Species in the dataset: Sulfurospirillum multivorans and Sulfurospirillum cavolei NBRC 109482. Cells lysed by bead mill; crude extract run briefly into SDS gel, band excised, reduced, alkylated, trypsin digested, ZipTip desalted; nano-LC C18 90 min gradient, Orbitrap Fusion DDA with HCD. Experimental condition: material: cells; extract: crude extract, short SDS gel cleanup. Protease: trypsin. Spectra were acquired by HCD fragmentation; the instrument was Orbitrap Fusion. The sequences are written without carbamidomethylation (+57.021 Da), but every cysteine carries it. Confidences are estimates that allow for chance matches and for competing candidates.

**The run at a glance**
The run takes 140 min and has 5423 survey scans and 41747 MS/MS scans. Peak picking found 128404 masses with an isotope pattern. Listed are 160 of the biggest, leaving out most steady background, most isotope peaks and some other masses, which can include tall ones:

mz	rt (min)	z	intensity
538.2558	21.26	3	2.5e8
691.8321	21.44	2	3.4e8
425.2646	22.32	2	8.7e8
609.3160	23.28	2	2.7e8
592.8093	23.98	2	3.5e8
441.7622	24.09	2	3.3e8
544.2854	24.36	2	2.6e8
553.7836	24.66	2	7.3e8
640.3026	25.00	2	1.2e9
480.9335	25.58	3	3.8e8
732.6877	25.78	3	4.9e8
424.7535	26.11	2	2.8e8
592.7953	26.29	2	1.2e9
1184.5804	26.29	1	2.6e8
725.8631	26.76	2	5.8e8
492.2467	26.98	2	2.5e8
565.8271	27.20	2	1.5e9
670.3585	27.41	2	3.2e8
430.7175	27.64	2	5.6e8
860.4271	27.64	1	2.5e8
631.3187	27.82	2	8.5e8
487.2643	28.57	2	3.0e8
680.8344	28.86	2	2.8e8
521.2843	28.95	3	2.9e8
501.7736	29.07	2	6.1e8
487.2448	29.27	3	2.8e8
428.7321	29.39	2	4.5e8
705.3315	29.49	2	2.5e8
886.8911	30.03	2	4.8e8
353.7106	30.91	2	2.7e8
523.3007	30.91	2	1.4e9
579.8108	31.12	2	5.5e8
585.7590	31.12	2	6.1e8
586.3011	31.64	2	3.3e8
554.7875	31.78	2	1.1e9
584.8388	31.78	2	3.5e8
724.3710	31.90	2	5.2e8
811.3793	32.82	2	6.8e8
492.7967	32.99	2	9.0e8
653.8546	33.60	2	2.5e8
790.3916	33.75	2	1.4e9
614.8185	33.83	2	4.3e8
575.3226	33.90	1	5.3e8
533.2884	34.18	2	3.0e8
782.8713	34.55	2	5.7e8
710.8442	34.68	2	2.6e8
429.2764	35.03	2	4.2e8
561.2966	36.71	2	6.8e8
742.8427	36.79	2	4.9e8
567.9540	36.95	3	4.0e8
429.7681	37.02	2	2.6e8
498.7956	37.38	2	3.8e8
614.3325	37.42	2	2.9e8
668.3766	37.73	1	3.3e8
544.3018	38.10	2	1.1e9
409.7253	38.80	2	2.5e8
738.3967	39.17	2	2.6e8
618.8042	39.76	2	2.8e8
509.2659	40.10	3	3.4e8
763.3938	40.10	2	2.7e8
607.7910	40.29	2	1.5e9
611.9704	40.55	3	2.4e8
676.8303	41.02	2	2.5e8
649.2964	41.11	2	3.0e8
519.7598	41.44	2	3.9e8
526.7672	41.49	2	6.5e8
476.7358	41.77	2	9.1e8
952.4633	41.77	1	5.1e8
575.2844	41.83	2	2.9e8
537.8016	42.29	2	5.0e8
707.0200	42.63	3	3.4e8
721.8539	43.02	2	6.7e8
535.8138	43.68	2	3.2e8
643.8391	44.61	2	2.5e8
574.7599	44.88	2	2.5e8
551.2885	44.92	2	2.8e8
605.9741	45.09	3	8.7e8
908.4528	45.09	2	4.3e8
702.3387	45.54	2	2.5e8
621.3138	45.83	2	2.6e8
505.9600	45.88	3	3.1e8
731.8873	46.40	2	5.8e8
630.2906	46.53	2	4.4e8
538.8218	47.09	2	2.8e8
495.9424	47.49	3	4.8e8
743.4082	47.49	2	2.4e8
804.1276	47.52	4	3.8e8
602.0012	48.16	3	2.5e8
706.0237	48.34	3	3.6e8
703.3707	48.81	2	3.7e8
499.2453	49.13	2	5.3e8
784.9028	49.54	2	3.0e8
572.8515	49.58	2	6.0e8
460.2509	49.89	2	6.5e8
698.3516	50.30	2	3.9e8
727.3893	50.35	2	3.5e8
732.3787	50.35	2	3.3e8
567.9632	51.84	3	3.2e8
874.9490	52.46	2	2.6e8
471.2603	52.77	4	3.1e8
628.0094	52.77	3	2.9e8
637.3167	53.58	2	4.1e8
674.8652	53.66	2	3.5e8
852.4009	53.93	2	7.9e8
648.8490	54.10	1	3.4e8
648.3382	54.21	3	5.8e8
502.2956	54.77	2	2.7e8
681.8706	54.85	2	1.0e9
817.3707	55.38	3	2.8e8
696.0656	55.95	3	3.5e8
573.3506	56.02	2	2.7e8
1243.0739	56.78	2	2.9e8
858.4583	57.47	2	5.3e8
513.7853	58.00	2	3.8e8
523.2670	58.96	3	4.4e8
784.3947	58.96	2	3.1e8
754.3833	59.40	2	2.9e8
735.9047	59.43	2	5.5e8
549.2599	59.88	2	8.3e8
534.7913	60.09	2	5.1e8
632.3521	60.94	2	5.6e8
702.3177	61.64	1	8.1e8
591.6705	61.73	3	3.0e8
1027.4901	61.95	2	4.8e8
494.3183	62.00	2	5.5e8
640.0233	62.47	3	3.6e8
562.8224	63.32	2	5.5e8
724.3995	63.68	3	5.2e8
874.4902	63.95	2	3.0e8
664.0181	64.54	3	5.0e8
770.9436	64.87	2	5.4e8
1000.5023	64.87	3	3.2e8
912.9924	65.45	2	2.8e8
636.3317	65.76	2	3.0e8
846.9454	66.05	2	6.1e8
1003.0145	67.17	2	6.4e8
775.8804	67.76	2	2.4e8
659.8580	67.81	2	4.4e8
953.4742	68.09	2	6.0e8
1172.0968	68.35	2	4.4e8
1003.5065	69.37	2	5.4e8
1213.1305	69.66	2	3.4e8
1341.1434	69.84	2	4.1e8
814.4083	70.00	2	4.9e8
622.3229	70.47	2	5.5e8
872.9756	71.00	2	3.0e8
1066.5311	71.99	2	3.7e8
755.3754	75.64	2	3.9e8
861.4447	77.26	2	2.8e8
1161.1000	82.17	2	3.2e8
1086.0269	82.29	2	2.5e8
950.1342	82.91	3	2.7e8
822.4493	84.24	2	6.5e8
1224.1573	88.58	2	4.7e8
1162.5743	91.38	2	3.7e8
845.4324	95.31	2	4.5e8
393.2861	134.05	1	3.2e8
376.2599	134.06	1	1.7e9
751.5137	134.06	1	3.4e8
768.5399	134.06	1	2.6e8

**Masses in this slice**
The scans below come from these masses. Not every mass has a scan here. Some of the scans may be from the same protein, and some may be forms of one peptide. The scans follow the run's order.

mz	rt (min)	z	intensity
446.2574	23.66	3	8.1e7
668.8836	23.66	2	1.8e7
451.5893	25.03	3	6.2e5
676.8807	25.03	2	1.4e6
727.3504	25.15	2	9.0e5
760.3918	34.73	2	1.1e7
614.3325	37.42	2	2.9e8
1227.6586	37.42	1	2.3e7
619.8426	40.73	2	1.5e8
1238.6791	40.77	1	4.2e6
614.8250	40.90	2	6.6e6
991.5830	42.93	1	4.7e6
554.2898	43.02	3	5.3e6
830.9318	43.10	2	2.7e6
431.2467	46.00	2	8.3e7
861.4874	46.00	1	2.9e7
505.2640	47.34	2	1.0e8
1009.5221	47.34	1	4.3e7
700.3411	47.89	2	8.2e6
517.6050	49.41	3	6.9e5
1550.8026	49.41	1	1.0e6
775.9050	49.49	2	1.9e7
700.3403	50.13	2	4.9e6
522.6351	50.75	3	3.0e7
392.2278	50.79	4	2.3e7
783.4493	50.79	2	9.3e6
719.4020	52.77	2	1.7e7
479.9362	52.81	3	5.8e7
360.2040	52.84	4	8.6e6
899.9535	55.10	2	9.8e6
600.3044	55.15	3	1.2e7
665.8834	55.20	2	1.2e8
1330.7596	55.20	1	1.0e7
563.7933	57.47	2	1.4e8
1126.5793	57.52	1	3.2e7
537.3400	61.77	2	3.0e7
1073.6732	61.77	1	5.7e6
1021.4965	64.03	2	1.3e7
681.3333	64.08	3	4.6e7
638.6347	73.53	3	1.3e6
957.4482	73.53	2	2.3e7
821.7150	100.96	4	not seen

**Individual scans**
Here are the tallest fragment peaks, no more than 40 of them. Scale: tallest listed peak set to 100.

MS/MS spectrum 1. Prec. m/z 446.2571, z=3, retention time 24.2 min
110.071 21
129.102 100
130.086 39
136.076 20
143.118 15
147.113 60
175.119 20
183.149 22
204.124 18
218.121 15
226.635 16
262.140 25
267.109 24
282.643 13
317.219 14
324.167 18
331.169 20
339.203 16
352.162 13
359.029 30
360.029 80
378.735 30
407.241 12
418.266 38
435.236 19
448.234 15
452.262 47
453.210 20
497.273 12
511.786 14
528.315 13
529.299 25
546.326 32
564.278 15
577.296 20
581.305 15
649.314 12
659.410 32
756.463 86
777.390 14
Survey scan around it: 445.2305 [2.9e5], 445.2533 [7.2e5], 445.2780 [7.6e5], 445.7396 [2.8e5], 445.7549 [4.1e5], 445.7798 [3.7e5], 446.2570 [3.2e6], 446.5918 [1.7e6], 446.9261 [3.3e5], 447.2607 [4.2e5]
Candidates:
* KSVHEPLQTGIK (firm, 99%)
Source protein: ATP synthase subunit alpha (atpA, A0AA86AK57)
Marked peaks:
147.113: y1
317.219: y3
418.266: y4
546.326: y5
659.410: y6
756.463: y7
378.735: y7++
511.786: y9++
452.262: b4
226.635: b4++
581.305: b5
129.102: y1-H2O
130.086: y1-NH3
528.315: y5-H2O
529.299: y5-NH3
435.236: b4-NH3
218.121: b4-NH3++
564.278: b5-NH3
282.643: b5-NH3++
331.169: b6-NH3++
267.109: internal HE
324.167: internal SVH
339.203: internal PLQ
453.210: internal SVHE
497.273: internal PLQTG
110.071: immonium H

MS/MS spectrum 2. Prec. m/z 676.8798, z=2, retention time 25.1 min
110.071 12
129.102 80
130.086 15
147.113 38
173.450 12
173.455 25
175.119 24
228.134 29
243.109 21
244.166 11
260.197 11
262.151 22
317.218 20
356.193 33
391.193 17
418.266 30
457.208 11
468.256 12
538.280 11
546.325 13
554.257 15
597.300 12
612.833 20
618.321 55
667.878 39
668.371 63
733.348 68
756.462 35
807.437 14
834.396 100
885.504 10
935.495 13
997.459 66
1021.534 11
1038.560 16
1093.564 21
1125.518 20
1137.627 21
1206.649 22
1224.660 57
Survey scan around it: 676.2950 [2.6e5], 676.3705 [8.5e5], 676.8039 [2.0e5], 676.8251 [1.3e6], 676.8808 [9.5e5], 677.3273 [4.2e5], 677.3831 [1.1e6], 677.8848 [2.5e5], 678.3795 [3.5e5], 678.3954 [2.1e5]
Against scan 1, this peptide measures about 16.00 Da heavier. Recurring here: that scan's y1, y3, y4, y5 and y7. Moved by the same mass: that scan's b4 to 468.256, b5 to 597.300.
Candidates:
* KSVH[Oxidation]EPLQTGIK (good, 90%)
Source protein: ATP synthase subunit alpha (atpA, A0AA86AK57)
Marked peaks:
147.113: y1
260.197: y2
317.218: y3
418.266: y4
546.325: y5
756.462: y7
885.504: y8
1038.560: y9
1137.627: y10
1224.660: y11
612.833: y11++
468.256: b4
597.300: b5
807.437: b7
935.495: b8
1093.564: b10
1206.649: b11
129.102: y1-H2O
130.086: y1-NH3
1021.534: y9-NH3
538.280: b10-H2O++
667.878: prec-H2O++
668.371: prec-NH3++
110.071: immonium H

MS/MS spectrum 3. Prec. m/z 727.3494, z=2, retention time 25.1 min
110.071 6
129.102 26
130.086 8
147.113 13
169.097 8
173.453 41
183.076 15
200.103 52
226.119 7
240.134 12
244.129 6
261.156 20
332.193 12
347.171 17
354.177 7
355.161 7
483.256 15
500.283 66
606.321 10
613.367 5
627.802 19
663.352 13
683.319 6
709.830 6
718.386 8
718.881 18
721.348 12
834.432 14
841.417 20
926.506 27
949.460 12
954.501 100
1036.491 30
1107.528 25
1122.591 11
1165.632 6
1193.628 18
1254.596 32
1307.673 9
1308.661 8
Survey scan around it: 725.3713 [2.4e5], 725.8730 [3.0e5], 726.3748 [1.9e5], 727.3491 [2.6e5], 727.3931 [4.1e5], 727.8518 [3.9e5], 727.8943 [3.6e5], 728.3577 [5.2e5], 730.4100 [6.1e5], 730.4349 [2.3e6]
Candidates:
* AQFASDLDESSRK (firm, 99%)
Source protein: ATP synthase subunit alpha (atpA, A0AA86AK57)
Marked peaks:
147.113: y1
606.321: y5
721.348: y6
834.432: y7
949.460: y8
1036.491: y9
1107.528: y10
1254.596: y11
627.802: y11++
200.103: b2
347.171: b3
129.102: y1-H2O
130.086: y1-NH3
683.319: y12-NH3++
183.076: b2-NH3

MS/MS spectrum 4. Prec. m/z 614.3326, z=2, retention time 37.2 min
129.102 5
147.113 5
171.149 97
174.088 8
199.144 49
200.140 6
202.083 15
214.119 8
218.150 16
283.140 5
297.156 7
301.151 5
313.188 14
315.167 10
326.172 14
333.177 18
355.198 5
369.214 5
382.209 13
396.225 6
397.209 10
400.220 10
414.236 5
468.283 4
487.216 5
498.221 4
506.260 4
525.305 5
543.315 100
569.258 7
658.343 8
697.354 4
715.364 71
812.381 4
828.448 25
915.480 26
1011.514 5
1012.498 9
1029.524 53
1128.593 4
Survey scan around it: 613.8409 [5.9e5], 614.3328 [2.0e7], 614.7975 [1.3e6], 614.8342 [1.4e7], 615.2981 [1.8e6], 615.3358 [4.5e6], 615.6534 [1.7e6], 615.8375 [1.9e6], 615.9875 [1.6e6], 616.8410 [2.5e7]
Candidates:
* VVNSLGDPIDAK (firm, 99%)
Source protein: ATP synthase subunit alpha (atpA, A0AA86AK57)
Marked peaks:
147.113: y1
218.150: y2
333.177: y3
543.315: y5
658.343: y6
715.364: y7
828.448: y8
915.480: y9
1029.524: y10
1128.593: y11
199.144: b2
313.188: b3
400.220: b4
129.102: y1-H2O
200.140: y2-H2O
315.167: y3-H2O
525.305: y5-H2O
697.354: y7-H2O
1011.514: y10-H2O
1012.498: y10-NH3
506.260: y10-H2O++
382.209: b4-H2O
171.149: a2
174.088: internal NS-CO
202.083: internal NS
214.119: internal VN
283.140: internal VNS-H2O
301.151: internal VNS
326.172: internal DPI
397.209: internal PIDA
414.236: internal VNSL

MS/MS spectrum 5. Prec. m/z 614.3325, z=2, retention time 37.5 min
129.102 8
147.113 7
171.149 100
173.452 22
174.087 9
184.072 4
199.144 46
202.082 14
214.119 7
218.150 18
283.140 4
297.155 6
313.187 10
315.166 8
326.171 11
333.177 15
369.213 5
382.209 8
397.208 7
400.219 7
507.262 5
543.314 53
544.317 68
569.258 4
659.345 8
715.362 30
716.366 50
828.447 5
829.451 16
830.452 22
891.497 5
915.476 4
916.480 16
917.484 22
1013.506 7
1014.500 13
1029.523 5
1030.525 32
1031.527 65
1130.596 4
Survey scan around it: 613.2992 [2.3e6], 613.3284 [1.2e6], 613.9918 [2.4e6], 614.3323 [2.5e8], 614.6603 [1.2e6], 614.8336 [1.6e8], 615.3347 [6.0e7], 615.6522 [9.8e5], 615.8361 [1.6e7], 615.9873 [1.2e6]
The same precursor as scan 4 and at about the same time. Recurring here: scan 4's y1, y2, y3, y5, y7, y8, y9 and y10.
Candidates:
* VVNSLGDPIDAK (firm, 99%)
Source protein: ATP synthase subunit alpha (atpA, A0AA86AK57)
Marked peaks:
147.113: y1
218.150: y2
333.177: y3
543.314: y5
715.362: y7
828.447: y8
915.476: y9
1029.523: y10
199.144: b2
313.187: b3
400.219: b4
129.102: y1-H2O
315.166: y3-H2O
382.209: b4-H2O
171.149: a2
174.087: internal NS-CO
184.072: internal NS-H2O
202.082: internal NS
214.119: internal VN
326.171: internal DPI
397.208: internal PIDA

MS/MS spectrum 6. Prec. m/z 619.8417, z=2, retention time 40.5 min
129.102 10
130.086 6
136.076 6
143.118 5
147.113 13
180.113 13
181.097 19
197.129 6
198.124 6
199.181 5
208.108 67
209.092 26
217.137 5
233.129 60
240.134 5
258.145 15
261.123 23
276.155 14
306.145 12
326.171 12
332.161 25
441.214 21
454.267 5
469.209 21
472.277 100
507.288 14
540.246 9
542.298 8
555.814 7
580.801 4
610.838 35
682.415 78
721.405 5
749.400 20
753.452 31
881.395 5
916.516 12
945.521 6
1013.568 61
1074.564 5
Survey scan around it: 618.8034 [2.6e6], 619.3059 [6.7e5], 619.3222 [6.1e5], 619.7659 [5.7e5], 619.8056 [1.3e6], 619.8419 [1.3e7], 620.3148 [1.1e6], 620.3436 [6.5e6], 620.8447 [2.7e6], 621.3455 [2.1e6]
Candidates:
* QPPYAPIPVEK (firm, 99%)
Source protein: ATP synthase subunit alpha (atpA, A0AA86AK57)
Marked peaks:
147.113: y1
276.155: y2
472.277: y4
682.415: y6
753.452: y7
916.516: y8
1013.568: y9
507.288: y9++
555.814: y10++
129.102: y1-H2O
130.086: y1-NH3
258.145: y2-H2O
454.267: y4-H2O
208.108: b2-H2O
209.092: b2-NH3
306.145: b3-NH3
469.209: b4-NH3
540.246: b5-NH3
749.400: b7-H2O
945.521: b9-H2O
1074.564: b10-H2O
198.124: a2
610.838: prec-H2O++
197.129: internal PV
233.129: internal PY-CO
261.123: internal PY
326.171: internal PVE
332.161: internal PYA
542.298: internal PYAPI
136.076: immonium Y

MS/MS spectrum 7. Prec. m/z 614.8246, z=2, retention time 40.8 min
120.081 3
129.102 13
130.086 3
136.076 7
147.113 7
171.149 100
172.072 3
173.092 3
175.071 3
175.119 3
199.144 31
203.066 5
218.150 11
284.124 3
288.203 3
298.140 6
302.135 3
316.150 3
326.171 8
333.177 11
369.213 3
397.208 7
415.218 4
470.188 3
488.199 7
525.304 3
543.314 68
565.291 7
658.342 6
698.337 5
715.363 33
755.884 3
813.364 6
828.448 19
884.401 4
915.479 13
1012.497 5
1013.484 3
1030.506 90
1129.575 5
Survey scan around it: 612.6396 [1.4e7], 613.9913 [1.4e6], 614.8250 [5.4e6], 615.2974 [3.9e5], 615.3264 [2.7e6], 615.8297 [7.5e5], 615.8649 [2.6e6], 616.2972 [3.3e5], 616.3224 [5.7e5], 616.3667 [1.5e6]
Compared with scan 4, this peptide measures about 0.98 Da heavier. Shared peaks include that scan's y1, y2, y3, y5, y6, y7, y8 and y9. Shifted by that mass: scan 4's y10 to 1030.506, y11 to 1129.575.
Candidates:
* VVN[Deamidated]SLGDPIDAK (firm, 99%)
Source protein: ATP synthase subunit alpha (atpA, A0AA86AK57)
Marked peaks:
147.113: y1
218.150: y2
333.177: y3
543.314: y5
658.342: y6
715.363: y7
828.448: y8
915.479: y9
1030.506: y10
1129.575: y11
565.291: y11++
199.144: b2
129.102: y1-H2O
130.086: y1-NH3
316.150: y3-NH3
525.304: y5-H2O
698.337: y7-NH3
1012.497: y10-H2O
1013.484: y10-NH3
171.149: a2
175.071: internal N[Deamidated]S-CO
203.066: internal N[Deamidated]S
284.124: internal VN[Deamidated]S-H2O
302.135: internal VN[Deamidated]S
326.171: internal DPI
397.208: internal PIDA
415.218: internal VN[Deamidated]SL

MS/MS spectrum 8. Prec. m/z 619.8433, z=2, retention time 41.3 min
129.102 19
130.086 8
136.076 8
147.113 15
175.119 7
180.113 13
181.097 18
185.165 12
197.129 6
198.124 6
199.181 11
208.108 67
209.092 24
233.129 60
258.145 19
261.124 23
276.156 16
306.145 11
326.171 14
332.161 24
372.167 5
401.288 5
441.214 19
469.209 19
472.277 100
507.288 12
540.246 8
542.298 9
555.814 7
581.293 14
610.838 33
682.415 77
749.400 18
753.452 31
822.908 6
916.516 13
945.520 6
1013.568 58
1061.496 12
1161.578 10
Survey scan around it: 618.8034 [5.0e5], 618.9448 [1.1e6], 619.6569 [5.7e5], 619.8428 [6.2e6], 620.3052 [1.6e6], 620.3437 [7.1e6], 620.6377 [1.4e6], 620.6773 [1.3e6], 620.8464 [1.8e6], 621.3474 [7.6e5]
Same precursor as scan 6. Shared peaks include that scan's y2, y4, y6, y7, y8, y9, y9++ and y10++.
Candidates:
* QPPYAPIPVEK (firm, 99%)
Source protein: ATP synthase subunit alpha (atpA, A0AA86AK57)
Marked peaks:
147.113: y1
276.156: y2
472.277: y4
682.415: y6
753.452: y7
916.516: y8
1013.568: y9
507.288: y9++
555.814: y10++
129.102: y1-H2O
130.086: y1-NH3
258.145: y2-H2O
208.108: b2-H2O
209.092: b2-NH3
306.145: b3-NH3
469.209: b4-NH3
540.246: b5-NH3
749.400: b7-H2O
945.520: b9-H2O
198.124: a2
610.838: prec-H2O++
197.129: internal PV
233.129: internal PY-CO
261.124: internal PY
326.171: internal PVE
332.161: internal PYA
542.298: internal PYAPI
136.076: immonium Y

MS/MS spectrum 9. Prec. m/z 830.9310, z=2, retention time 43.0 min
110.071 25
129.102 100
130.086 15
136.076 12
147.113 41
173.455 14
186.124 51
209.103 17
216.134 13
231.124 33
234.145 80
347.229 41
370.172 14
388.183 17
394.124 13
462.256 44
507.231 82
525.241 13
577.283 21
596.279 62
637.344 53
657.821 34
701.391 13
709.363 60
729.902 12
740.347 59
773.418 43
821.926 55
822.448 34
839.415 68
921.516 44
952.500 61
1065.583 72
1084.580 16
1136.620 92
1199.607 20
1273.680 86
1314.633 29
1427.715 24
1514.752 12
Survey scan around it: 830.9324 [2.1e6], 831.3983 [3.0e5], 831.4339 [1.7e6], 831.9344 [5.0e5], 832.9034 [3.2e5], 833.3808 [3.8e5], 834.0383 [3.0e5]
Candidates:
* DSGKHALIVYDDLSK (firm, 99%)
Source protein: ATP synthase subunit alpha (atpA, A0AA86AK57)
Marked peaks:
147.113: y1
234.145: y2
347.229: y3
462.256: y4
577.283: y5
740.347: y6
839.415: y7
952.500: y8
1065.583: y9
1136.620: y10
1273.680: y11
637.344: y11++
701.391: y12++
729.902: y13++
773.418: y14++
388.183: b4
525.241: b5
596.279: b6
709.363: b7
822.448: b8
921.516: b9
1084.580: b10
1199.607: b11
1314.633: b12
657.821: b12++
1427.715: b13
1514.752: b14
129.102: y1-H2O
130.086: y1-NH3
216.134: y2-H2O
370.172: b4-H2O
507.231: b5-H2O
821.926: prec-H2O++
186.124: internal GK
209.103: internal HA
394.124: internal YDD
110.071: immonium H
136.076: immonium Y

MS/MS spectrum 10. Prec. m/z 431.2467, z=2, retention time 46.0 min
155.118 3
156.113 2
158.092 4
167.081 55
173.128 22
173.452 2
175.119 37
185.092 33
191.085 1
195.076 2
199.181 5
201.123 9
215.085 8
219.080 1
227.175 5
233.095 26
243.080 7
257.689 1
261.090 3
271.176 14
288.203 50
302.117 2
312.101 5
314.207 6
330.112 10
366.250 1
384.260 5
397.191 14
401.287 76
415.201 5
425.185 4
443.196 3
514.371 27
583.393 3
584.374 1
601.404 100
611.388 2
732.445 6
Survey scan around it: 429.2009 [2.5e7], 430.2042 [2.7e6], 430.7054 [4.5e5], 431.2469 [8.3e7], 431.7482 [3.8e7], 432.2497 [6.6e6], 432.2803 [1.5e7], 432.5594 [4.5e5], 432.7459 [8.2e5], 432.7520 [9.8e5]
Candidates:
* EMSLILR (firm, 99%)
Source protein: ATP synthase subunit alpha (atpA, A0AA86AK57)
Marked peaks:
175.119: y1
288.203: y2
401.287: y3
514.371: y4
257.689: y4++
601.404: y5
732.445: y6
261.090: b2
158.092: y1-NH3
271.176: y2-NH3
384.260: y3-NH3
583.393: y5-H2O
584.374: y5-NH3
243.080: b2-H2O
330.112: b3-H2O
443.196: b4-H2O
233.095: a2
173.128: internal SL-CO
191.085: internal MS-CO
199.181: internal LI-CO
201.123: internal SL
219.080: internal MS
227.175: internal LI
314.207: internal SLI

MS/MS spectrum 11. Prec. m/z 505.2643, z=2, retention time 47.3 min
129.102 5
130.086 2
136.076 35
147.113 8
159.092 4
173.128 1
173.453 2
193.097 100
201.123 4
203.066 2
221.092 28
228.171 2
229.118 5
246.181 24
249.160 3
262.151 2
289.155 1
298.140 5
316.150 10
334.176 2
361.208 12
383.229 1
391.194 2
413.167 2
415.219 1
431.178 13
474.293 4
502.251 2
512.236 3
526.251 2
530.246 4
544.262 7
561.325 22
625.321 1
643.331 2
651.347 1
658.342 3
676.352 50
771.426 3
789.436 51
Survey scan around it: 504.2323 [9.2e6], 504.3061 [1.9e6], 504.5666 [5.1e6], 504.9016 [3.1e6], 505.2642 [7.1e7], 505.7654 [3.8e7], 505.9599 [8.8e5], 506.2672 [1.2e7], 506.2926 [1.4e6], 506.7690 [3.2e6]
Candidates:
* GYLDSIDVK (firm, 99%)
Source protein: ATP synthase subunit alpha (atpA, A0AA86AK57)
Marked peaks:
147.113: y1
246.181: y2
361.208: y3
474.293: y4
561.325: y5
676.352: y6
789.436: y7
221.092: b2
334.176: b3
129.102: y1-H2O
130.086: y1-NH3
228.171: y2-H2O
658.342: y6-H2O
771.426: y7-H2O
193.097: a2
173.128: internal SI-CO
201.123: internal SI
203.066: internal DS
229.118: internal LD
298.140: internal LDS-H2O
316.150: internal LDS
415.219: internal SIDV
431.178: internal DSID
136.076: immonium Y

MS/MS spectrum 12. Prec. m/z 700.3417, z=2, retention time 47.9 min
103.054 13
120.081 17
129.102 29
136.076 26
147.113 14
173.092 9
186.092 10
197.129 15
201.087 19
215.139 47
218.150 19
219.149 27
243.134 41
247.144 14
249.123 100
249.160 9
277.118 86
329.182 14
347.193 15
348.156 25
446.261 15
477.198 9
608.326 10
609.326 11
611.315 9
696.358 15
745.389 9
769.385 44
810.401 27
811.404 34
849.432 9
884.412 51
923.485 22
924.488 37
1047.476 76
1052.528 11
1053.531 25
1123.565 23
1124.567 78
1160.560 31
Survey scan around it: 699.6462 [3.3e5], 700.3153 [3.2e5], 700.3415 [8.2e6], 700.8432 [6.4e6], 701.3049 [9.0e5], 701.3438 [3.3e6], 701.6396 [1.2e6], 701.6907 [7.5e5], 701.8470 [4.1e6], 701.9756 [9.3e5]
Candidates:
* FEAELNSYVEAK (firm, 99%)
Source protein: ATP synthase subunit alpha (atpA, A0AA86AK57)
Marked peaks:
147.113: y1
218.150: y2
347.193: y3
446.261: y4
609.326: y5
696.358: y6
810.401: y7
923.485: y8
1052.528: y9
1123.565: y10
277.118: b2
348.156: b3
477.198: b4
129.102: y1-H2O
329.182: y3-H2O
249.123: a2
173.092: internal EA-CO
201.087: internal EA
215.139: internal EL-CO
243.134: internal EL
120.081: immonium F
136.076: immonium Y

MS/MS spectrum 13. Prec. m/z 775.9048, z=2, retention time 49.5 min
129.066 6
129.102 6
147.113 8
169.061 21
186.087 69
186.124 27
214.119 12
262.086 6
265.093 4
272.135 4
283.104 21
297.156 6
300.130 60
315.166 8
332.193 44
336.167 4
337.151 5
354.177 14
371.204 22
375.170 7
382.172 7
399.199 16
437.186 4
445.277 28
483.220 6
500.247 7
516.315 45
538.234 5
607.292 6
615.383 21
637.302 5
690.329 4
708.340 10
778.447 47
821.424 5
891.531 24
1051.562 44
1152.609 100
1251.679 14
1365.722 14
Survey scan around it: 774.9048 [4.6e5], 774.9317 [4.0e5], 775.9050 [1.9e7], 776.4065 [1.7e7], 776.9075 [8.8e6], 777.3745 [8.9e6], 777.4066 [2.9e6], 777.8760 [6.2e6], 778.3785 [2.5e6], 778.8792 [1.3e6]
Candidates:
* GQNVTCIYVAIGQK (firm, 99%)
Source protein: ATP synthase subunit alpha (atpA, A0AA86AK57)
Marked peaks:
147.113: y1
332.193: y3
445.277: y4
516.315: y5
615.383: y6
778.447: y7
891.531: y8
1051.562: y9
1152.609: y10
1251.679: y11
1365.722: y12
186.087: b2
300.130: b3
399.199: b4
500.247: b5
129.102: y1-H2O
315.166: y3-NH3
169.061: b2-NH3
283.104: b3-NH3
382.172: b4-NH3
483.220: b5-NH3
272.135: a3
371.204: a4
186.124: internal NV-CO
214.119: internal NV
262.086: internal TC
375.170: internal TCI
437.186: internal CIY
538.234: internal TCIY

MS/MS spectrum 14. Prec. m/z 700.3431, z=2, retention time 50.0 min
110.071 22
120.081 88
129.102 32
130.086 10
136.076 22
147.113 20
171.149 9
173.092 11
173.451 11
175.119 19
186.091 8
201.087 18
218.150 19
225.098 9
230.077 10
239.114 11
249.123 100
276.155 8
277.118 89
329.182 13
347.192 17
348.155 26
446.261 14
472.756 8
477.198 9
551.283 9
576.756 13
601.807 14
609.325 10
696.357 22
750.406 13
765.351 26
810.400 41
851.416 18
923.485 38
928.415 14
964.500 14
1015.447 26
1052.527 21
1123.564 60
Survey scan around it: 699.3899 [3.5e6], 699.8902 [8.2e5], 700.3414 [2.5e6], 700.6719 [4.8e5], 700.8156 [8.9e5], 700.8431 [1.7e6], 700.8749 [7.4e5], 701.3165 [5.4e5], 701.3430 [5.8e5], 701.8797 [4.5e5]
Same precursor as scan 12, but 2 min later. The peaks in common include scan 12's y3, y4, y5, y6, y7, y8, y9 and y10.
Candidates:
* FEAELNSYVEAK (firm, 99%)
Source protein: ATP synthase subunit alpha (atpA, A0AA86AK57)
Marked peaks:
147.113: y1
218.150: y2
347.192: y3
446.261: y4
609.325: y5
696.357: y6
810.400: y7
923.485: y8
1052.527: y9
1123.564: y10
277.118: b2
348.155: b3
477.198: b4
129.102: y1-H2O
130.086: y1-NH3
329.182: y3-H2O
249.123: a2
173.092: internal EA-CO
201.087: internal EA
120.081: immonium F
136.076: immonium Y

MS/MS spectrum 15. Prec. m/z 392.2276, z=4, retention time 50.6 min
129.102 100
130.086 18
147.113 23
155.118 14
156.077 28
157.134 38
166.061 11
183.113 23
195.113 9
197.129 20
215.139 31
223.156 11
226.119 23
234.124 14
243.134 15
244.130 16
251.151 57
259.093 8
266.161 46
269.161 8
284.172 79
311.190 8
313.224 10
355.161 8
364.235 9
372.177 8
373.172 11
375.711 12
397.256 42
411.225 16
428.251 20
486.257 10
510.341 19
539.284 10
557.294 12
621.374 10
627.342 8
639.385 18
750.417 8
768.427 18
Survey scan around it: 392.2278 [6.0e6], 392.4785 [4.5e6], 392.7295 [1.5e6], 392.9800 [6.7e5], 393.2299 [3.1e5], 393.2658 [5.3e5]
Candidates:
* KAIDKELEELLHK (firm, 98%)
Source protein: ATP synthase subunit alpha (atpA, A0AA86AK57)
Marked peaks:
147.113: y1
284.172: y2
397.256: y3
510.341: y4
639.385: y5
768.427: y6
627.342: y10++
313.224: b3
428.251: b4
129.102: y1-H2O
130.086: y1-NH3
266.161: y2-H2O
621.374: y5-H2O
311.190: y5-H2O++
750.417: y6-H2O
375.711: y6-H2O++
183.113: b2-NH3
411.225: b4-NH3
355.161: internal DKE-H2O
364.235: internal LLH
372.177: internal ELE
373.172: internal DKE
486.257: internal IDKE

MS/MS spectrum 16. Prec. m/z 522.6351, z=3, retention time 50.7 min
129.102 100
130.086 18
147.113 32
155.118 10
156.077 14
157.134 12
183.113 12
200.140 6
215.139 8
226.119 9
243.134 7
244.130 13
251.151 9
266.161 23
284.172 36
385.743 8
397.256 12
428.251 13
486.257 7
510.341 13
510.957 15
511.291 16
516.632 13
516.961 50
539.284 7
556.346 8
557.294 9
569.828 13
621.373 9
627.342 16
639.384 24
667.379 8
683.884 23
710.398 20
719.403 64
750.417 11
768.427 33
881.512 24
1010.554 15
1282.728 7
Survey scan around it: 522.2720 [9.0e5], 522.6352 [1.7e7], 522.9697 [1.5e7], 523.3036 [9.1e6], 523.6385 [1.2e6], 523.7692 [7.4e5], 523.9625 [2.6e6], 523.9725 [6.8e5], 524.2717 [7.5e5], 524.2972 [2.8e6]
Same neutral mass as scan 15, at another charge and at about the same time. The peaks in common include that scan's b4, y1, y2, y3, y4, y5, y6 and y10++.
Candidates:
* KAIDKELEELLHK (firm, 99%)
Source protein: ATP synthase subunit alpha (atpA, A0AA86AK57)
Marked peaks:
147.113: y1
284.172: y2
397.256: y3
510.341: y4
639.384: y5
768.427: y6
881.512: y7
1010.554: y8
569.828: y9++
627.342: y10++
683.884: y11++
719.403: y12++
200.140: b2
428.251: b4
556.346: b5
1282.728: b11
710.398: b12++
129.102: y1-H2O
130.086: y1-NH3
266.161: y2-H2O
621.373: y5-H2O
750.417: y6-H2O
183.113: b2-NH3
667.379: b6-H2O
516.632: prec-H2O+++
516.961: prec-NH3+++
215.139: internal EL-CO
243.134: internal EL
244.130: internal DK
251.151: internal LH
486.257: internal IDKE

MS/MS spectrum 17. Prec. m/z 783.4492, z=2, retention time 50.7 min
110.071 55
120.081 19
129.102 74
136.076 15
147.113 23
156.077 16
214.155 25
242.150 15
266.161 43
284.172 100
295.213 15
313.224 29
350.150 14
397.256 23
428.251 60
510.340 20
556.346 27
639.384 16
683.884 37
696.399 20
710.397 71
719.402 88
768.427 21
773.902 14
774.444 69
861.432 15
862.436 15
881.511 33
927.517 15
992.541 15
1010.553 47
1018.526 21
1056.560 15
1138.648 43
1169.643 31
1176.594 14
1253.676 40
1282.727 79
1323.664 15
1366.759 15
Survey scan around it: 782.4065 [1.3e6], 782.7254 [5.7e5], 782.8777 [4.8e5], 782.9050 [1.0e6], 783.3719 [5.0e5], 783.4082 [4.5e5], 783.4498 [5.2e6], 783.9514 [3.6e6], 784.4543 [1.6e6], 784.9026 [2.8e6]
The same neutral mass as scan 16, in a different charge state and at about the same time. Recurring here: scan 16's y3, y4, y5, y6, y7, y8, y11++ and y12++.
Candidates:
* KAIDKELEELLHK (firm, 99%)
Source protein: ATP synthase subunit alpha (atpA, A0AA86AK57)
Marked peaks:
147.113: y1
284.172: y2
397.256: y3
510.340: y4
639.384: y5
768.427: y6
881.511: y7
1010.553: y8
1138.648: y9
1253.676: y10
1366.759: y11
683.884: y11++
719.402: y12++
313.224: b3
428.251: b4
556.346: b5
927.517: b8
1056.560: b9
1169.643: b10
1282.727: b11
710.397: b12++
129.102: y1-H2O
266.161: y2-H2O
992.541: y8-H2O
295.213: b3-H2O
774.444: prec-H2O++
110.071: immonium H

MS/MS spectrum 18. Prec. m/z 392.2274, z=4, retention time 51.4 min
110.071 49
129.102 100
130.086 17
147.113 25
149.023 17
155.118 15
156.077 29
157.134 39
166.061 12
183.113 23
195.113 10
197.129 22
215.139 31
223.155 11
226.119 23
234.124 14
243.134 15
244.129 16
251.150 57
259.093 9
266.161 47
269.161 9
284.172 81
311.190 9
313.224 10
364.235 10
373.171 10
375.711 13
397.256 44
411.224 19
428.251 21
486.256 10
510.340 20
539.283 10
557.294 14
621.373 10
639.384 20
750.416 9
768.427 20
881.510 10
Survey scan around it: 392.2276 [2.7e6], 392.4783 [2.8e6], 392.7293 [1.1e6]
The same precursor as scan 15. The peaks in common include that scan's b3, b4, y1, y2, y3, y4, y5 and y6.
Candidates:
* KAIDKELEELLHK (good, 95%)
Source protein: ATP synthase subunit alpha (atpA, A0AA86AK57)
Marked peaks:
147.113: y1
284.172: y2
397.256: y3
510.340: y4
639.384: y5
768.427: y6
881.510: y7
313.224: b3
428.251: b4
129.102: y1-H2O
130.086: y1-NH3
266.161: y2-H2O
621.373: y5-H2O
311.190: y5-H2O++
750.416: y6-H2O
375.711: y6-H2O++
183.113: b2-NH3
411.224: b4-NH3
215.139: internal EL-CO
223.155: internal LH-CO
243.134: internal EL
244.129: internal DK
251.150: internal LH
259.093: internal EE
364.235: internal LLH
373.171: internal DKE
486.256: internal IDKE
110.071: immonium H

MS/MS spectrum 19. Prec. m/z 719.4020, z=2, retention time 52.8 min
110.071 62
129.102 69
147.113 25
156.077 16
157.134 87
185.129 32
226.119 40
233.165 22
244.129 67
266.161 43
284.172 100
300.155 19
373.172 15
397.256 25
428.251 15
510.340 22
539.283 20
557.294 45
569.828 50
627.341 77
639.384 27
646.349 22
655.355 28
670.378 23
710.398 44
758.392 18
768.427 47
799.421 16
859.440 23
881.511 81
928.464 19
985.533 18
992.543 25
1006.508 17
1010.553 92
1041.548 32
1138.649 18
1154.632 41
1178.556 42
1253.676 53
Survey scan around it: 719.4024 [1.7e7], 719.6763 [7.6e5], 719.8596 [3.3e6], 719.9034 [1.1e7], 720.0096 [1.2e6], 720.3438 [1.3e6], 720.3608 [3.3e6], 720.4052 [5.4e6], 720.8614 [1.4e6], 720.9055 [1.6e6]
Against scan 18, the neutral mass is about 128.09 Da lighter. Shared peaks include scan 18's y1, y2, y3, y4, y5, y6 and y7. Moved by the same mass: that scan's b3 to 185.129 (b2 here), b4 to 300.155 (b3 here).
Candidates:
* AIDKELEELLHK (firm, 99%)
Source protein: ATP synthase subunit alpha (atpA, A0AA86AK57)
Marked peaks:
147.113: y1
284.172: y2
397.256: y3
510.340: y4
639.384: y5
768.427: y6
881.511: y7
1010.553: y8
1138.649: y9
569.828: y9++
1253.676: y10
627.341: y10++
185.129: b2
300.155: b3
428.251: b4
557.294: b5
670.378: b6
799.421: b7
928.464: b8
1041.548: b9
1154.632: b10
646.349: b11++
129.102: y1-H2O
266.161: y2-H2O
992.543: y8-H2O
539.283: b5-H2O
157.134: a2
710.398: prec-H2O++
244.129: internal DK
373.172: internal DKE
110.071: immonium H
Looks chimeric with: IFGDFTANNIGNR (2+), giving y7 758.392, y8 859.440, y9 1006.508, y11 1178.556

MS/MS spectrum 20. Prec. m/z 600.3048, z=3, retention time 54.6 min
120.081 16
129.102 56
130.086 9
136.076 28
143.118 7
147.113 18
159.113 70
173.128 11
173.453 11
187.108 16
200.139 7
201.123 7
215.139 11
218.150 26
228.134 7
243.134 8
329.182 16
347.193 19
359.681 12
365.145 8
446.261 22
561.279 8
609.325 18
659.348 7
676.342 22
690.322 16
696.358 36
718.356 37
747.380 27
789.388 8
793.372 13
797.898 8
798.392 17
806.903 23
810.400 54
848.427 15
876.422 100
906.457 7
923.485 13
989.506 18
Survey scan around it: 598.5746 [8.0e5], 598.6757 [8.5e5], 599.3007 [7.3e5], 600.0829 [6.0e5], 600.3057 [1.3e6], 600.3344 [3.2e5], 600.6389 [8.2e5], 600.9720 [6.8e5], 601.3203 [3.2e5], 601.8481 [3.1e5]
Relative to scan 14, this peptide measures about 399.22 Da heavier. Recurring here: that scan's y1, y2, y3, y4, y5, y6, y7 and y8. Moved by the same mass: that scan's b2 to 676.342 (b6 here), b3 to 747.380 (b7 here), b4 to 876.422 (b8 here).
Candidates:
* SVGRFEAELNSYVEAK (firm, 99%)
Source protein: ATP synthase subunit alpha (atpA, A0AA86AK57)
Marked peaks:
147.113: y1
218.150: y2
347.193: y3
446.261: y4
609.325: y5
696.358: y6
810.400: y7
923.485: y8
806.903: y14++
187.108: b2
676.342: b6
747.380: b7
876.422: b8
989.506: b9
129.102: y1-H2O
130.086: y1-NH3
200.139: y2-H2O
201.123: y2-NH3
329.182: y3-H2O
793.372: y7-NH3
906.457: y8-NH3
797.898: y14-H2O++
798.392: y14-NH3++
159.113: a2
848.427: a8
215.139: internal EL-CO
228.134: internal LN
243.134: internal EL
365.145: internal NSY
120.081: immonium F
136.076: immonium Y

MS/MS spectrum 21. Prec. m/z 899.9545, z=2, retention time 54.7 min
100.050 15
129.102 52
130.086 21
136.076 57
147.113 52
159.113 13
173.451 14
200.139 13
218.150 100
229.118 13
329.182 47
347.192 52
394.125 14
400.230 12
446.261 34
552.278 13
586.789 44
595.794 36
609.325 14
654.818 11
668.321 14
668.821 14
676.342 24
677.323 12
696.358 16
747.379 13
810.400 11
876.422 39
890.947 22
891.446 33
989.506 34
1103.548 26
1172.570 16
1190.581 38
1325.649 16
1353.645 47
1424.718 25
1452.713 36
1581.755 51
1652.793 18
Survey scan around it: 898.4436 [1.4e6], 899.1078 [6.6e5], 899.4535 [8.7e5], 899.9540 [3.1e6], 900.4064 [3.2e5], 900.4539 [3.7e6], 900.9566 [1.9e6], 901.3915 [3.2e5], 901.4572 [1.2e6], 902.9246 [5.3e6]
The same neutral mass as scan 20, at another charge and at about the same time. Recurring here: scan 20's b9, y1, y2, y3, y4, y5, y6 and y7.
Candidates:
* SVGRFEAELNSYVEAK (firm, 99%)
Source protein: ATP synthase subunit alpha (atpA, A0AA86AK57)
Marked peaks:
147.113: y1
218.150: y2
347.192: y3
446.261: y4
609.325: y5
696.358: y6
810.400: y7
400.230: b4
676.342: b6
747.379: b7
876.422: b8
989.506: b9
1103.548: b10
552.278: b10++
1190.581: b11
595.794: b11++
1353.645: b12
677.323: b12++
1452.713: b13
1581.755: b14
1652.793: b15
129.102: y1-H2O
130.086: y1-NH3
200.139: y2-H2O
329.182: y3-H2O
1172.570: b11-H2O
586.789: b11-H2O++
668.321: b12-H2O++
159.113: a2
1325.649: a12
1424.718: a13
890.947: prec-H2O++
891.446: prec-NH3++
229.118: internal VE
136.076: immonium Y
668.821: b12-H2O++ iso1

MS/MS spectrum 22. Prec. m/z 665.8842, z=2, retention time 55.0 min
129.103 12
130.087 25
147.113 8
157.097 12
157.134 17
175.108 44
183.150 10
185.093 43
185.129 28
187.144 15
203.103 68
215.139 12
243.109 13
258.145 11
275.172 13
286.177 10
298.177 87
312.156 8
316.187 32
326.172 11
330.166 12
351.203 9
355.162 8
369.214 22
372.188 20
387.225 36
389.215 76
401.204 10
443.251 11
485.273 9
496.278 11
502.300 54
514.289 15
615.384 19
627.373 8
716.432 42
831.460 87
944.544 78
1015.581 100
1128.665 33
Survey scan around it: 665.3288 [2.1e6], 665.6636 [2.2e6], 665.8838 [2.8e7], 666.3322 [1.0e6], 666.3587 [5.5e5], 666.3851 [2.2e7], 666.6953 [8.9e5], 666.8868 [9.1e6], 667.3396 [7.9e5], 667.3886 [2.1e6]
Candidates:
* TTIALDTIINQK (firm, 99%)
Source protein: ATP synthase subunit alpha (atpA, A0AA86AK57)
Marked peaks:
147.113: y1
275.172: y2
389.215: y3
502.300: y4
615.384: y5
716.432: y6
831.460: y7
944.544: y8
1015.581: y9
1128.665: y10
203.103: b2
316.187: b3
387.225: b4
129.103: y1-H2O
130.087: y1-NH3
258.145: y2-NH3
372.188: y3-NH3
485.273: y4-NH3
185.093: b2-H2O
298.177: b3-H2O
369.214: b4-H2O
175.108: a2
157.134: internal IA-CO
185.129: internal IA
187.144: internal TI-CO
215.139: internal TI
243.109: internal NQ
286.177: internal TIA
312.156: internal LDT-H2O
330.166: internal LDT
401.204: internal ALDT
443.251: internal LDTI

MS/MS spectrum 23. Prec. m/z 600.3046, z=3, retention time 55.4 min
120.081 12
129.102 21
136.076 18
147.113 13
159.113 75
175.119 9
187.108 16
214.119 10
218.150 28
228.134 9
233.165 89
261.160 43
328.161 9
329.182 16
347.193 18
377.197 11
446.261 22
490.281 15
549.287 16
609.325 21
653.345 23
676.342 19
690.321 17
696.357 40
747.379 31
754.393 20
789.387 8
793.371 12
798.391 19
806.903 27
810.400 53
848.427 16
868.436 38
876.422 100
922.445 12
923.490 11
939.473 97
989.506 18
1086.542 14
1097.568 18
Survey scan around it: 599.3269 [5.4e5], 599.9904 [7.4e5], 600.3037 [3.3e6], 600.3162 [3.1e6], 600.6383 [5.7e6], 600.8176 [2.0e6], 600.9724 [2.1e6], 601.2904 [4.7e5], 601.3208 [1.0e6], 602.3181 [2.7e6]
Same precursor as scan 20. Shared peaks include that scan's y2, y3, y4, y5, y6, y7, y8 and y14++.
Candidates:
* SVGRFEAELNSYVEAK (firm, 99%)
Source protein: ATP synthase subunit alpha (atpA, A0AA86AK57)
Marked peaks:
147.113: y1
218.150: y2
347.193: y3
446.261: y4
609.325: y5
696.357: y6
810.400: y7
923.490: y8
806.903: y14++
187.108: b2
676.342: b6
747.379: b7
876.422: b8
989.506: b9
129.102: y1-H2O
329.182: y3-H2O
793.371: y7-NH3
798.391: y14-NH3++
159.113: a2
848.427: a8
228.134: internal LN
120.081: immonium F
136.076: immonium Y

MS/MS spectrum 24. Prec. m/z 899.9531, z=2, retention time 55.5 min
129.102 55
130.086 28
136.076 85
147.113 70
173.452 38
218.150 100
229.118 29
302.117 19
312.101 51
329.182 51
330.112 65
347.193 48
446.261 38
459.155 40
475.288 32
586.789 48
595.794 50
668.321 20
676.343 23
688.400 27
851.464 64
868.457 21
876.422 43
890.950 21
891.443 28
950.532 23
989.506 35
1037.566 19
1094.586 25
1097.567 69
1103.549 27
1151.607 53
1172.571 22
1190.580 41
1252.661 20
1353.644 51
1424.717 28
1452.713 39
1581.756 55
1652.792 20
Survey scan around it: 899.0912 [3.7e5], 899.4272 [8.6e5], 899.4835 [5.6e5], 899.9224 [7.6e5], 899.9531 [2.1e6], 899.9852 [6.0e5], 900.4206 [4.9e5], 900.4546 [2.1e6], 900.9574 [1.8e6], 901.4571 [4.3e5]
Same neutral mass as scan 23, in a different charge state and at about the same time. The peaks in common include scan 23's b6, b8, b9, y1, y2, y3 and y4.
Candidates:
* SVGRFEAELNSYVEAK (firm, 99%)
Source protein: ATP synthase subunit alpha (atpA, A0AA86AK57)
Marked peaks:
147.113: y1
218.150: y2
347.193: y3
446.261: y4
676.343: b6
876.422: b8
989.506: b9
1103.549: b10
1190.580: b11
595.794: b11++
1353.644: b12
1452.713: b13
1581.756: b14
1652.792: b15
129.102: y1-H2O
130.086: y1-NH3
329.182: y3-H2O
1172.571: b11-H2O
586.789: b11-H2O++
668.321: b12-H2O++
1424.717: a13
890.950: prec-H2O++
891.443: prec-NH3++
229.118: internal VE
136.076: immonium Y

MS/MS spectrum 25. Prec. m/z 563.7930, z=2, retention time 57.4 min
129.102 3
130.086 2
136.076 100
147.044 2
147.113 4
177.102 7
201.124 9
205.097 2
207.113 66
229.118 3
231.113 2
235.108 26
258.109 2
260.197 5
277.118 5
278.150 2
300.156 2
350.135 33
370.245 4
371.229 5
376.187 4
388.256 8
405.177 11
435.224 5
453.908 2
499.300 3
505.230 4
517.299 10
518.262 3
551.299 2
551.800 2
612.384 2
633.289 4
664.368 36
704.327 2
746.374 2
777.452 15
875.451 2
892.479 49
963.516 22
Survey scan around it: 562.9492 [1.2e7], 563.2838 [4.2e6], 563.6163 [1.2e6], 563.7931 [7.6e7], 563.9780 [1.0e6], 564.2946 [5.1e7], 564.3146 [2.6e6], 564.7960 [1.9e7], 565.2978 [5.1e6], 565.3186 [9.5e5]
Candidates:
* YADIFEQLK (firm, 99%)
Source protein: ATP synthase subunit alpha (atpA, A0AA86AK57)
Marked peaks:
147.113: y1
260.197: y2
388.256: y3
517.299: y4
664.368: y5
777.452: y6
892.479: y7
963.516: y8
235.108: b2
350.135: b3
129.102: y1-H2O
130.086: y1-NH3
370.245: y3-H2O
371.229: y3-NH3
875.451: y7-NH3
207.113: a2
201.124: internal DI-CO
229.118: internal DI
258.109: internal EQ
277.118: internal FE
300.156: internal ADI
376.187: internal DIF
405.177: internal FEQ
505.230: internal DIFE
518.262: internal IFEQ
136.076: immonium Y

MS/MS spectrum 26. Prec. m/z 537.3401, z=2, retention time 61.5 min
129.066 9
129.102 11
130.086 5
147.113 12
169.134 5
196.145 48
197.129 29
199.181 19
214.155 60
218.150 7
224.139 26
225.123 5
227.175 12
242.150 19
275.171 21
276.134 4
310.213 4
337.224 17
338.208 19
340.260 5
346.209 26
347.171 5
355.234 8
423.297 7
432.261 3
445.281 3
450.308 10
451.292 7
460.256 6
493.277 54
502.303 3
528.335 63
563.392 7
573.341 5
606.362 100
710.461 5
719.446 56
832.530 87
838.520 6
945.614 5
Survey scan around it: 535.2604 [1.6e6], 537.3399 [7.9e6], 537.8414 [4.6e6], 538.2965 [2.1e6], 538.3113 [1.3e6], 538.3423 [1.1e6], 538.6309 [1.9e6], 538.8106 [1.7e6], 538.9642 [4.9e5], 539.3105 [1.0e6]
Candidates:
* QILIIFAGAK (firm, 99%)
Source protein: ATP synthase subunit alpha (atpA, A0AA86AK57)
Marked peaks:
147.113: y1
218.150: y2
275.171: y3
346.209: y4
493.277: y5
606.362: y6
719.446: y7
832.530: y8
945.614: y9
242.150: b2
355.234: b3
129.102: y1-H2O
130.086: y1-NH3
224.139: b2-H2O
225.123: b2-NH3
337.224: b3-H2O
338.208: b3-NH3
450.308: b4-H2O
451.292: b4-NH3
563.392: b5-H2O
710.461: b6-H2O
838.520: b8-H2O
214.155: a2
528.335: prec-H2O++
129.066: internal AG
199.181: internal IL-CO
227.175: internal IL
276.134: internal FAG
340.260: internal ILI
347.171: internal FAGA
445.281: internal IIFA

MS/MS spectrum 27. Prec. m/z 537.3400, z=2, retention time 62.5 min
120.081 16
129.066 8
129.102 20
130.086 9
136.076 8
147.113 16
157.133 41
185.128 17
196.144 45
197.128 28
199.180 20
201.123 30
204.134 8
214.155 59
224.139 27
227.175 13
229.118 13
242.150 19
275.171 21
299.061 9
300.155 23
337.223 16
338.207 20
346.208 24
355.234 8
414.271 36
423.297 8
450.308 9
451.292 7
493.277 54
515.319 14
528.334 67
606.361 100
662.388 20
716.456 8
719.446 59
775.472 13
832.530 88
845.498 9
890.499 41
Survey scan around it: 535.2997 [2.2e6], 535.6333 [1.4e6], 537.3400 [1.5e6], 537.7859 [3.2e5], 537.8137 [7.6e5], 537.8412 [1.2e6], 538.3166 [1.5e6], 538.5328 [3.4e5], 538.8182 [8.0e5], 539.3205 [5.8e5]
Same precursor as scan 26. Recurring here: scan 26's b3, y1, y3, y4, y5, y6, y7 and y8.
Candidates:
* QILIIFAGAK (firm, 99%)
Source protein: ATP synthase subunit alpha (atpA, A0AA86AK57)
Marked peaks:
147.113: y1
275.171: y3
346.208: y4
493.277: y5
606.361: y6
719.446: y7
832.530: y8
242.150: b2
355.234: b3
129.102: y1-H2O
130.086: y1-NH3
201.123: y2-NH3
224.139: b2-H2O
337.223: b3-H2O
338.207: b3-NH3
450.308: b4-H2O
451.292: b4-NH3
214.155: a2
528.334: prec-H2O++
129.066: internal AG
199.180: internal IL-CO
227.175: internal IL
120.081: immonium F
Looks chimeric with: ALDLFTPIGK (2+), giving b2 185.128, y2 204.134, b3 300.155, y4 414.271, y5 515.319, y6 662.388, y7 775.472, y8 890.499

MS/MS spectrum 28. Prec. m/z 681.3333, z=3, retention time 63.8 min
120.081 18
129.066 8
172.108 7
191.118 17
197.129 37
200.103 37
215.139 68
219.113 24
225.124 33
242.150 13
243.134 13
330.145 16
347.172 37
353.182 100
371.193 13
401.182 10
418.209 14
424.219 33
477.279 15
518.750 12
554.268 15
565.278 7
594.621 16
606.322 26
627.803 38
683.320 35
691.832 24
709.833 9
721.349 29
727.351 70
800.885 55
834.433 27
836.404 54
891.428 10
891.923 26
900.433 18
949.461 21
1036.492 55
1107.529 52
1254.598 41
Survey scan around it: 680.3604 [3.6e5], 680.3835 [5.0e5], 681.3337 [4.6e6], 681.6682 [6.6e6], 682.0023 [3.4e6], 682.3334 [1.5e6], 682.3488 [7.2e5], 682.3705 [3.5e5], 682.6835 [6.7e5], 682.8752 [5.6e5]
Compared with scan 3, this peptide measures about 588.29 Da heavier. Shared peaks include that scan's y5, y6, y7, y8, y9, y10, y11 and y11++.
Candidates:
* ELQAFAQFASDLDESSRK (firm, 99%)
Source protein: ATP synthase subunit alpha (atpA, A0AA86AK57)
Marked peaks:
477.279: y4
606.322: y5
721.349: y6
834.433: y7
949.461: y8
1036.492: y9
518.750: y9++
1107.529: y10
554.268: y10++
1254.598: y11
627.803: y11++
691.832: y12++
727.351: y13++
800.885: y14++
836.404: y15++
900.433: y16++
243.134: b2
371.193: b3
683.320: y12-NH3++
891.428: y16-H2O++
891.923: y16-NH3++
225.124: b2-H2O
353.182: b3-H2O
424.219: b4-H2O
215.139: a2
172.108: internal QA-CO
191.118: internal AF-CO
200.103: internal QA
219.113: internal AF
242.150: internal LQ
347.172: internal QAF
418.209: internal QAFA
120.081: immonium F

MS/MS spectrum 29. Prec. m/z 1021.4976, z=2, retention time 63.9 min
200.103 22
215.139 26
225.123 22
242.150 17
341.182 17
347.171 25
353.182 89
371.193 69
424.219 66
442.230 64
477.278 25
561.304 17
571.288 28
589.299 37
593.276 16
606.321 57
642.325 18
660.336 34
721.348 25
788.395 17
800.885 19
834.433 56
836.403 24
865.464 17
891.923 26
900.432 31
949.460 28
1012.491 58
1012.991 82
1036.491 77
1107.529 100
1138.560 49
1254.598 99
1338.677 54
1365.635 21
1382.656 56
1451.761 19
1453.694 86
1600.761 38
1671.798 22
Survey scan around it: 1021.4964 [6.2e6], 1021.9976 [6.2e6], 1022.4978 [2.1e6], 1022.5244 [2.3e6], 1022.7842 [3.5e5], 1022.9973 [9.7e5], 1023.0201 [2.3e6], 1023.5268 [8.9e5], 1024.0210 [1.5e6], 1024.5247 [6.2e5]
Same neutral mass as scan 28, in a different charge state and at about the same time. The peaks in common include that scan's y7, y8, y9, y10, y11, y14++, y15++ and y16++.
Candidates:
* ELQAFAQFASDLDESSRK (firm, 99%)
Source protein: ATP synthase subunit alpha (atpA, A0AA86AK57)
Marked peaks:
477.278: y4
606.321: y5
721.348: y6
834.433: y7
949.460: y8
1036.491: y9
1107.529: y10
1254.598: y11
1382.656: y12
1453.694: y13
1600.761: y14
800.885: y14++
1671.798: y15
836.403: y15++
900.432: y16++
371.193: b3
442.230: b4
589.299: b5
660.336: b6
788.395: b7
1365.635: y12-NH3
891.923: y16-NH3++
225.123: b2-H2O
353.182: b3-H2O
424.219: b4-H2O
571.288: b5-H2O
642.325: b6-H2O
215.139: a2
561.304: a5
1012.491: prec-H2O++
1012.991: prec-NH3++
200.103: internal QA
242.150: internal LQ
347.171: internal QAF

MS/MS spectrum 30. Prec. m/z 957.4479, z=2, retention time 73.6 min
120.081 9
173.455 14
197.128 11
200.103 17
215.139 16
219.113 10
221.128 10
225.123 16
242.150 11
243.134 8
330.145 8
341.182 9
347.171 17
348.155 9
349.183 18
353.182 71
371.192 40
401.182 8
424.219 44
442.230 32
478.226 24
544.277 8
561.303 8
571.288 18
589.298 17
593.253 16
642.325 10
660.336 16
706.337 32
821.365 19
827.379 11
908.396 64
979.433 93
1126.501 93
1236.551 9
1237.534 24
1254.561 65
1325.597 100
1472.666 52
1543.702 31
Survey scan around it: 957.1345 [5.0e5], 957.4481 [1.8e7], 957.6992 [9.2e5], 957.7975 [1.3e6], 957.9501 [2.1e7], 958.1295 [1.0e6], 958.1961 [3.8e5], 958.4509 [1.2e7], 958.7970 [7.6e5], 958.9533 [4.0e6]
Relative to scan 28, the neutral mass is about 128.10 Da lighter. The peaks in common include that scan's b2 and b3. Shifted by that mass: that scan's y4 to 349.183 (y3 here), y5 to 478.226 (y4 here), y6 to 593.253 (y5 here), y7 to 706.337 (y6 here), y8 to 821.365 (y7 here).
Candidates:
* ELQAFAQFASDLDESSR (firm, 99%)
Source protein: ATP synthase subunit alpha (atpA, A0AA86AK57)
Marked peaks:
349.183: y3
478.226: y4
593.253: y5
706.337: y6
821.365: y7
908.396: y8
979.433: y9
1126.501: y10
1254.561: y11
1325.597: y12
1472.666: y13
1543.702: y14
243.134: b2
371.192: b3
442.230: b4
589.298: b5
660.336: b6
1236.551: y11-H2O
1237.534: y11-NH3
827.379: y15-H2O++
225.123: b2-H2O
353.182: b3-H2O
424.219: b4-H2O
571.288: b5-H2O
642.325: b6-H2O
215.139: a2
561.303: a5
200.103: internal QA
219.113: internal AF
242.150: internal LQ
347.171: internal QAF
120.081: immonium F

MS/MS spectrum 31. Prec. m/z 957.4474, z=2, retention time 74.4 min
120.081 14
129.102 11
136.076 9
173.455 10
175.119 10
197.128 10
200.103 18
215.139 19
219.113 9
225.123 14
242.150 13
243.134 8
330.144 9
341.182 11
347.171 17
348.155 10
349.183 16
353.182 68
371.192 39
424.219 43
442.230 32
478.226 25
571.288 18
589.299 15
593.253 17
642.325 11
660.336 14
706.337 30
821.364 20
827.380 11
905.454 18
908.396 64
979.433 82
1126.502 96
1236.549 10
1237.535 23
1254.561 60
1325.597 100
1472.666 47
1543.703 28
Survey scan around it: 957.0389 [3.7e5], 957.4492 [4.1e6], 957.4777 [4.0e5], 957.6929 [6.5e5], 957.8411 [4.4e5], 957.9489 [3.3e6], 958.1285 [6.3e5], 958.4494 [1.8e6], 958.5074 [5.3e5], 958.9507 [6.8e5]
The same precursor as scan 30. The peaks in common include scan 30's y7, y8, y9, y10, y11, y12, y13 and y14.
Candidates:
* ELQAFAQFASDLDESSR (firm, 99%)
Source protein: ATP synthase subunit alpha (atpA, A0AA86AK57)
Marked peaks:
175.119: y1
349.183: y3
478.226: y4
593.253: y5
706.337: y6
821.364: y7
908.396: y8
979.433: y9
1126.502: y10
1254.561: y11
1325.597: y12
1472.666: y13
1543.703: y14
243.134: b2
371.192: b3
442.230: b4
589.299: b5
660.336: b6
1236.549: y11-H2O
1237.535: y11-NH3
827.380: y15-H2O++
225.123: b2-H2O
353.182: b3-H2O
424.219: b4-H2O
571.288: b5-H2O
642.325: b6-H2O
215.139: a2
200.103: internal QA
219.113: internal AF
242.150: internal LQ
347.171: internal QAF
120.081: immonium F

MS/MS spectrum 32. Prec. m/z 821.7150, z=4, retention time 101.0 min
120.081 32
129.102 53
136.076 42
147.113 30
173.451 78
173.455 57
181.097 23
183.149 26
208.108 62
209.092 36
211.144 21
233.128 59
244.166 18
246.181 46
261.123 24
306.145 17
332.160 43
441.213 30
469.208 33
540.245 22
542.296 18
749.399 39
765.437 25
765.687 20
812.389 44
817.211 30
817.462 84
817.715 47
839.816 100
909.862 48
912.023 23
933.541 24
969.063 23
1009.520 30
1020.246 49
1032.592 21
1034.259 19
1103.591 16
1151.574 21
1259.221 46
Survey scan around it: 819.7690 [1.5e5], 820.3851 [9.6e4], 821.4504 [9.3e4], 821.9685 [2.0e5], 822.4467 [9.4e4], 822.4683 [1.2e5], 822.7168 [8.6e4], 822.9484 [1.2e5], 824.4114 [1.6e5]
Candidates:
* QPPYAPIPVEKQILIIFAGAKGYLDSIDVK (good, 90%)
Source protein: ATP synthase subunit alpha (atpA, A0AA86AK57)
Marked peaks:
147.113: y1
246.181: y2
1009.520: y9
912.023: y17++
1032.592: y19++
1259.221: y23++
839.816: y23+++
909.862: y25+++
933.541: y26+++
1020.246: y28+++
765.437: y28++++
129.102: y1-H2O
208.108: b2-H2O
209.092: b2-NH3
306.145: b3-NH3
469.208: b4-NH3
540.245: b5-NH3
749.399: b7-H2O
817.211: prec-H2O++++
817.462: prec-NH3++++
183.149: internal PI-CO
211.144: internal PI
233.128: internal PY-CO
261.123: internal PY
332.160: internal PYA
542.296: internal PYAPI
120.081: immonium F
136.076: immonium Y
765.687: y28++++ iso1
817.715: prec-NH3++++ iso1

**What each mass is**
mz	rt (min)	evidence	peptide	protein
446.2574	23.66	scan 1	KSVHEPLQTGIK	atpA
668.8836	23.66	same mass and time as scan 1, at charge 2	KSVHEPLQTGIK	atpA
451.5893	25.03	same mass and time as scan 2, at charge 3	KSVH[Oxidation]EPLQTGIK	atpA
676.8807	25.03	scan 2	KSVH[Oxidation]EPLQTGIK	atpA
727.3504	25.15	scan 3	AQFASDLDESSRK	atpA
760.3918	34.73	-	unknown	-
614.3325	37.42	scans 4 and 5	VVNSLGDPIDAK	atpA
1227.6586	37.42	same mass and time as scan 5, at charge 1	VVNSLGDPIDAK	atpA
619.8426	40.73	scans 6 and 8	QPPYAPIPVEK	atpA
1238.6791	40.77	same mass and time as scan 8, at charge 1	QPPYAPIPVEK	atpA
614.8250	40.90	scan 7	VVN[Deamidated]SLGDPIDAK	atpA
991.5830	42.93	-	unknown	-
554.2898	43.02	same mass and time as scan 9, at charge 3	DSGKHALIVYDDLSK	atpA
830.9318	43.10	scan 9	DSGKHALIVYDDLSK	atpA
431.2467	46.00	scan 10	EMSLILR	atpA
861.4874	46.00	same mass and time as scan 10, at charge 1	EMSLILR	atpA
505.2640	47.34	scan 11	GYLDSIDVK	atpA
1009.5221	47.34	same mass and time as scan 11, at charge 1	GYLDSIDVK	atpA
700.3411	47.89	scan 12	FEAELNSYVEAK	atpA
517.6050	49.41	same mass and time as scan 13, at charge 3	GQNVTCIYVAIGQK	atpA
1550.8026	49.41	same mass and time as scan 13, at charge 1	GQNVTCIYVAIGQK	atpA
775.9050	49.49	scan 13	GQNVTCIYVAIGQK	atpA
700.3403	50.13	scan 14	FEAELNSYVEAK	atpA
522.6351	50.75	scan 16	KAIDKELEELLHK	atpA
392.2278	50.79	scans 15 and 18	KAIDKELEELLHK	atpA
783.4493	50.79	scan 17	KAIDKELEELLHK	atpA
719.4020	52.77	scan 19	AIDKELEELLHK	atpA
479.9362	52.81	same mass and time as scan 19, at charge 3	AIDKELEELLHK	atpA
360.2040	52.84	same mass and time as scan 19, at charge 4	AIDKELEELLHK	atpA
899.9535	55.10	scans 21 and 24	SVGRFEAELNSYVEAK	atpA
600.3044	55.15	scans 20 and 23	SVGRFEAELNSYVEAK	atpA
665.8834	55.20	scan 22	TTIALDTIINQK	atpA
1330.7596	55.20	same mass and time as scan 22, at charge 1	TTIALDTIINQK	atpA
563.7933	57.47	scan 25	YADIFEQLK	atpA
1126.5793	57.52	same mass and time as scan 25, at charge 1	YADIFEQLK	atpA
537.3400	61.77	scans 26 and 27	QILIIFAGAK	atpA
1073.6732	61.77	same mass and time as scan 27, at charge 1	QILIIFAGAK	atpA
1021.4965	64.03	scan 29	ELQAFAQFASDLDESSRK	atpA
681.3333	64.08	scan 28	ELQAFAQFASDLDESSRK	atpA
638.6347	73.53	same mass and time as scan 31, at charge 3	ELQAFAQFASDLDESSR	atpA
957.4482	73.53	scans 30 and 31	ELQAFAQFASDLDESSR	atpA
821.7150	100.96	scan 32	QPPYAPIPVEKQILIIFAGAKGYLDSIDVK	atpA

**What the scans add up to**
- Scans 1, 2, 3, 4, 5, 6, 7, 8, 9, 10, 11, 12, 13, 14, 15, 16, 17, 18, 19, 20, 21, 22, 23, 24, 25, 26, 27, 28, 29, 30, 31 and 32: 18 peptides of ATP synthase subunit alpha (atpA, A0AA86AK57). These scans cover residues 109-120, 142-153, 178-203, 253-267, 274-280, 393-410, 424-478 and 481-493 of its 505 residues.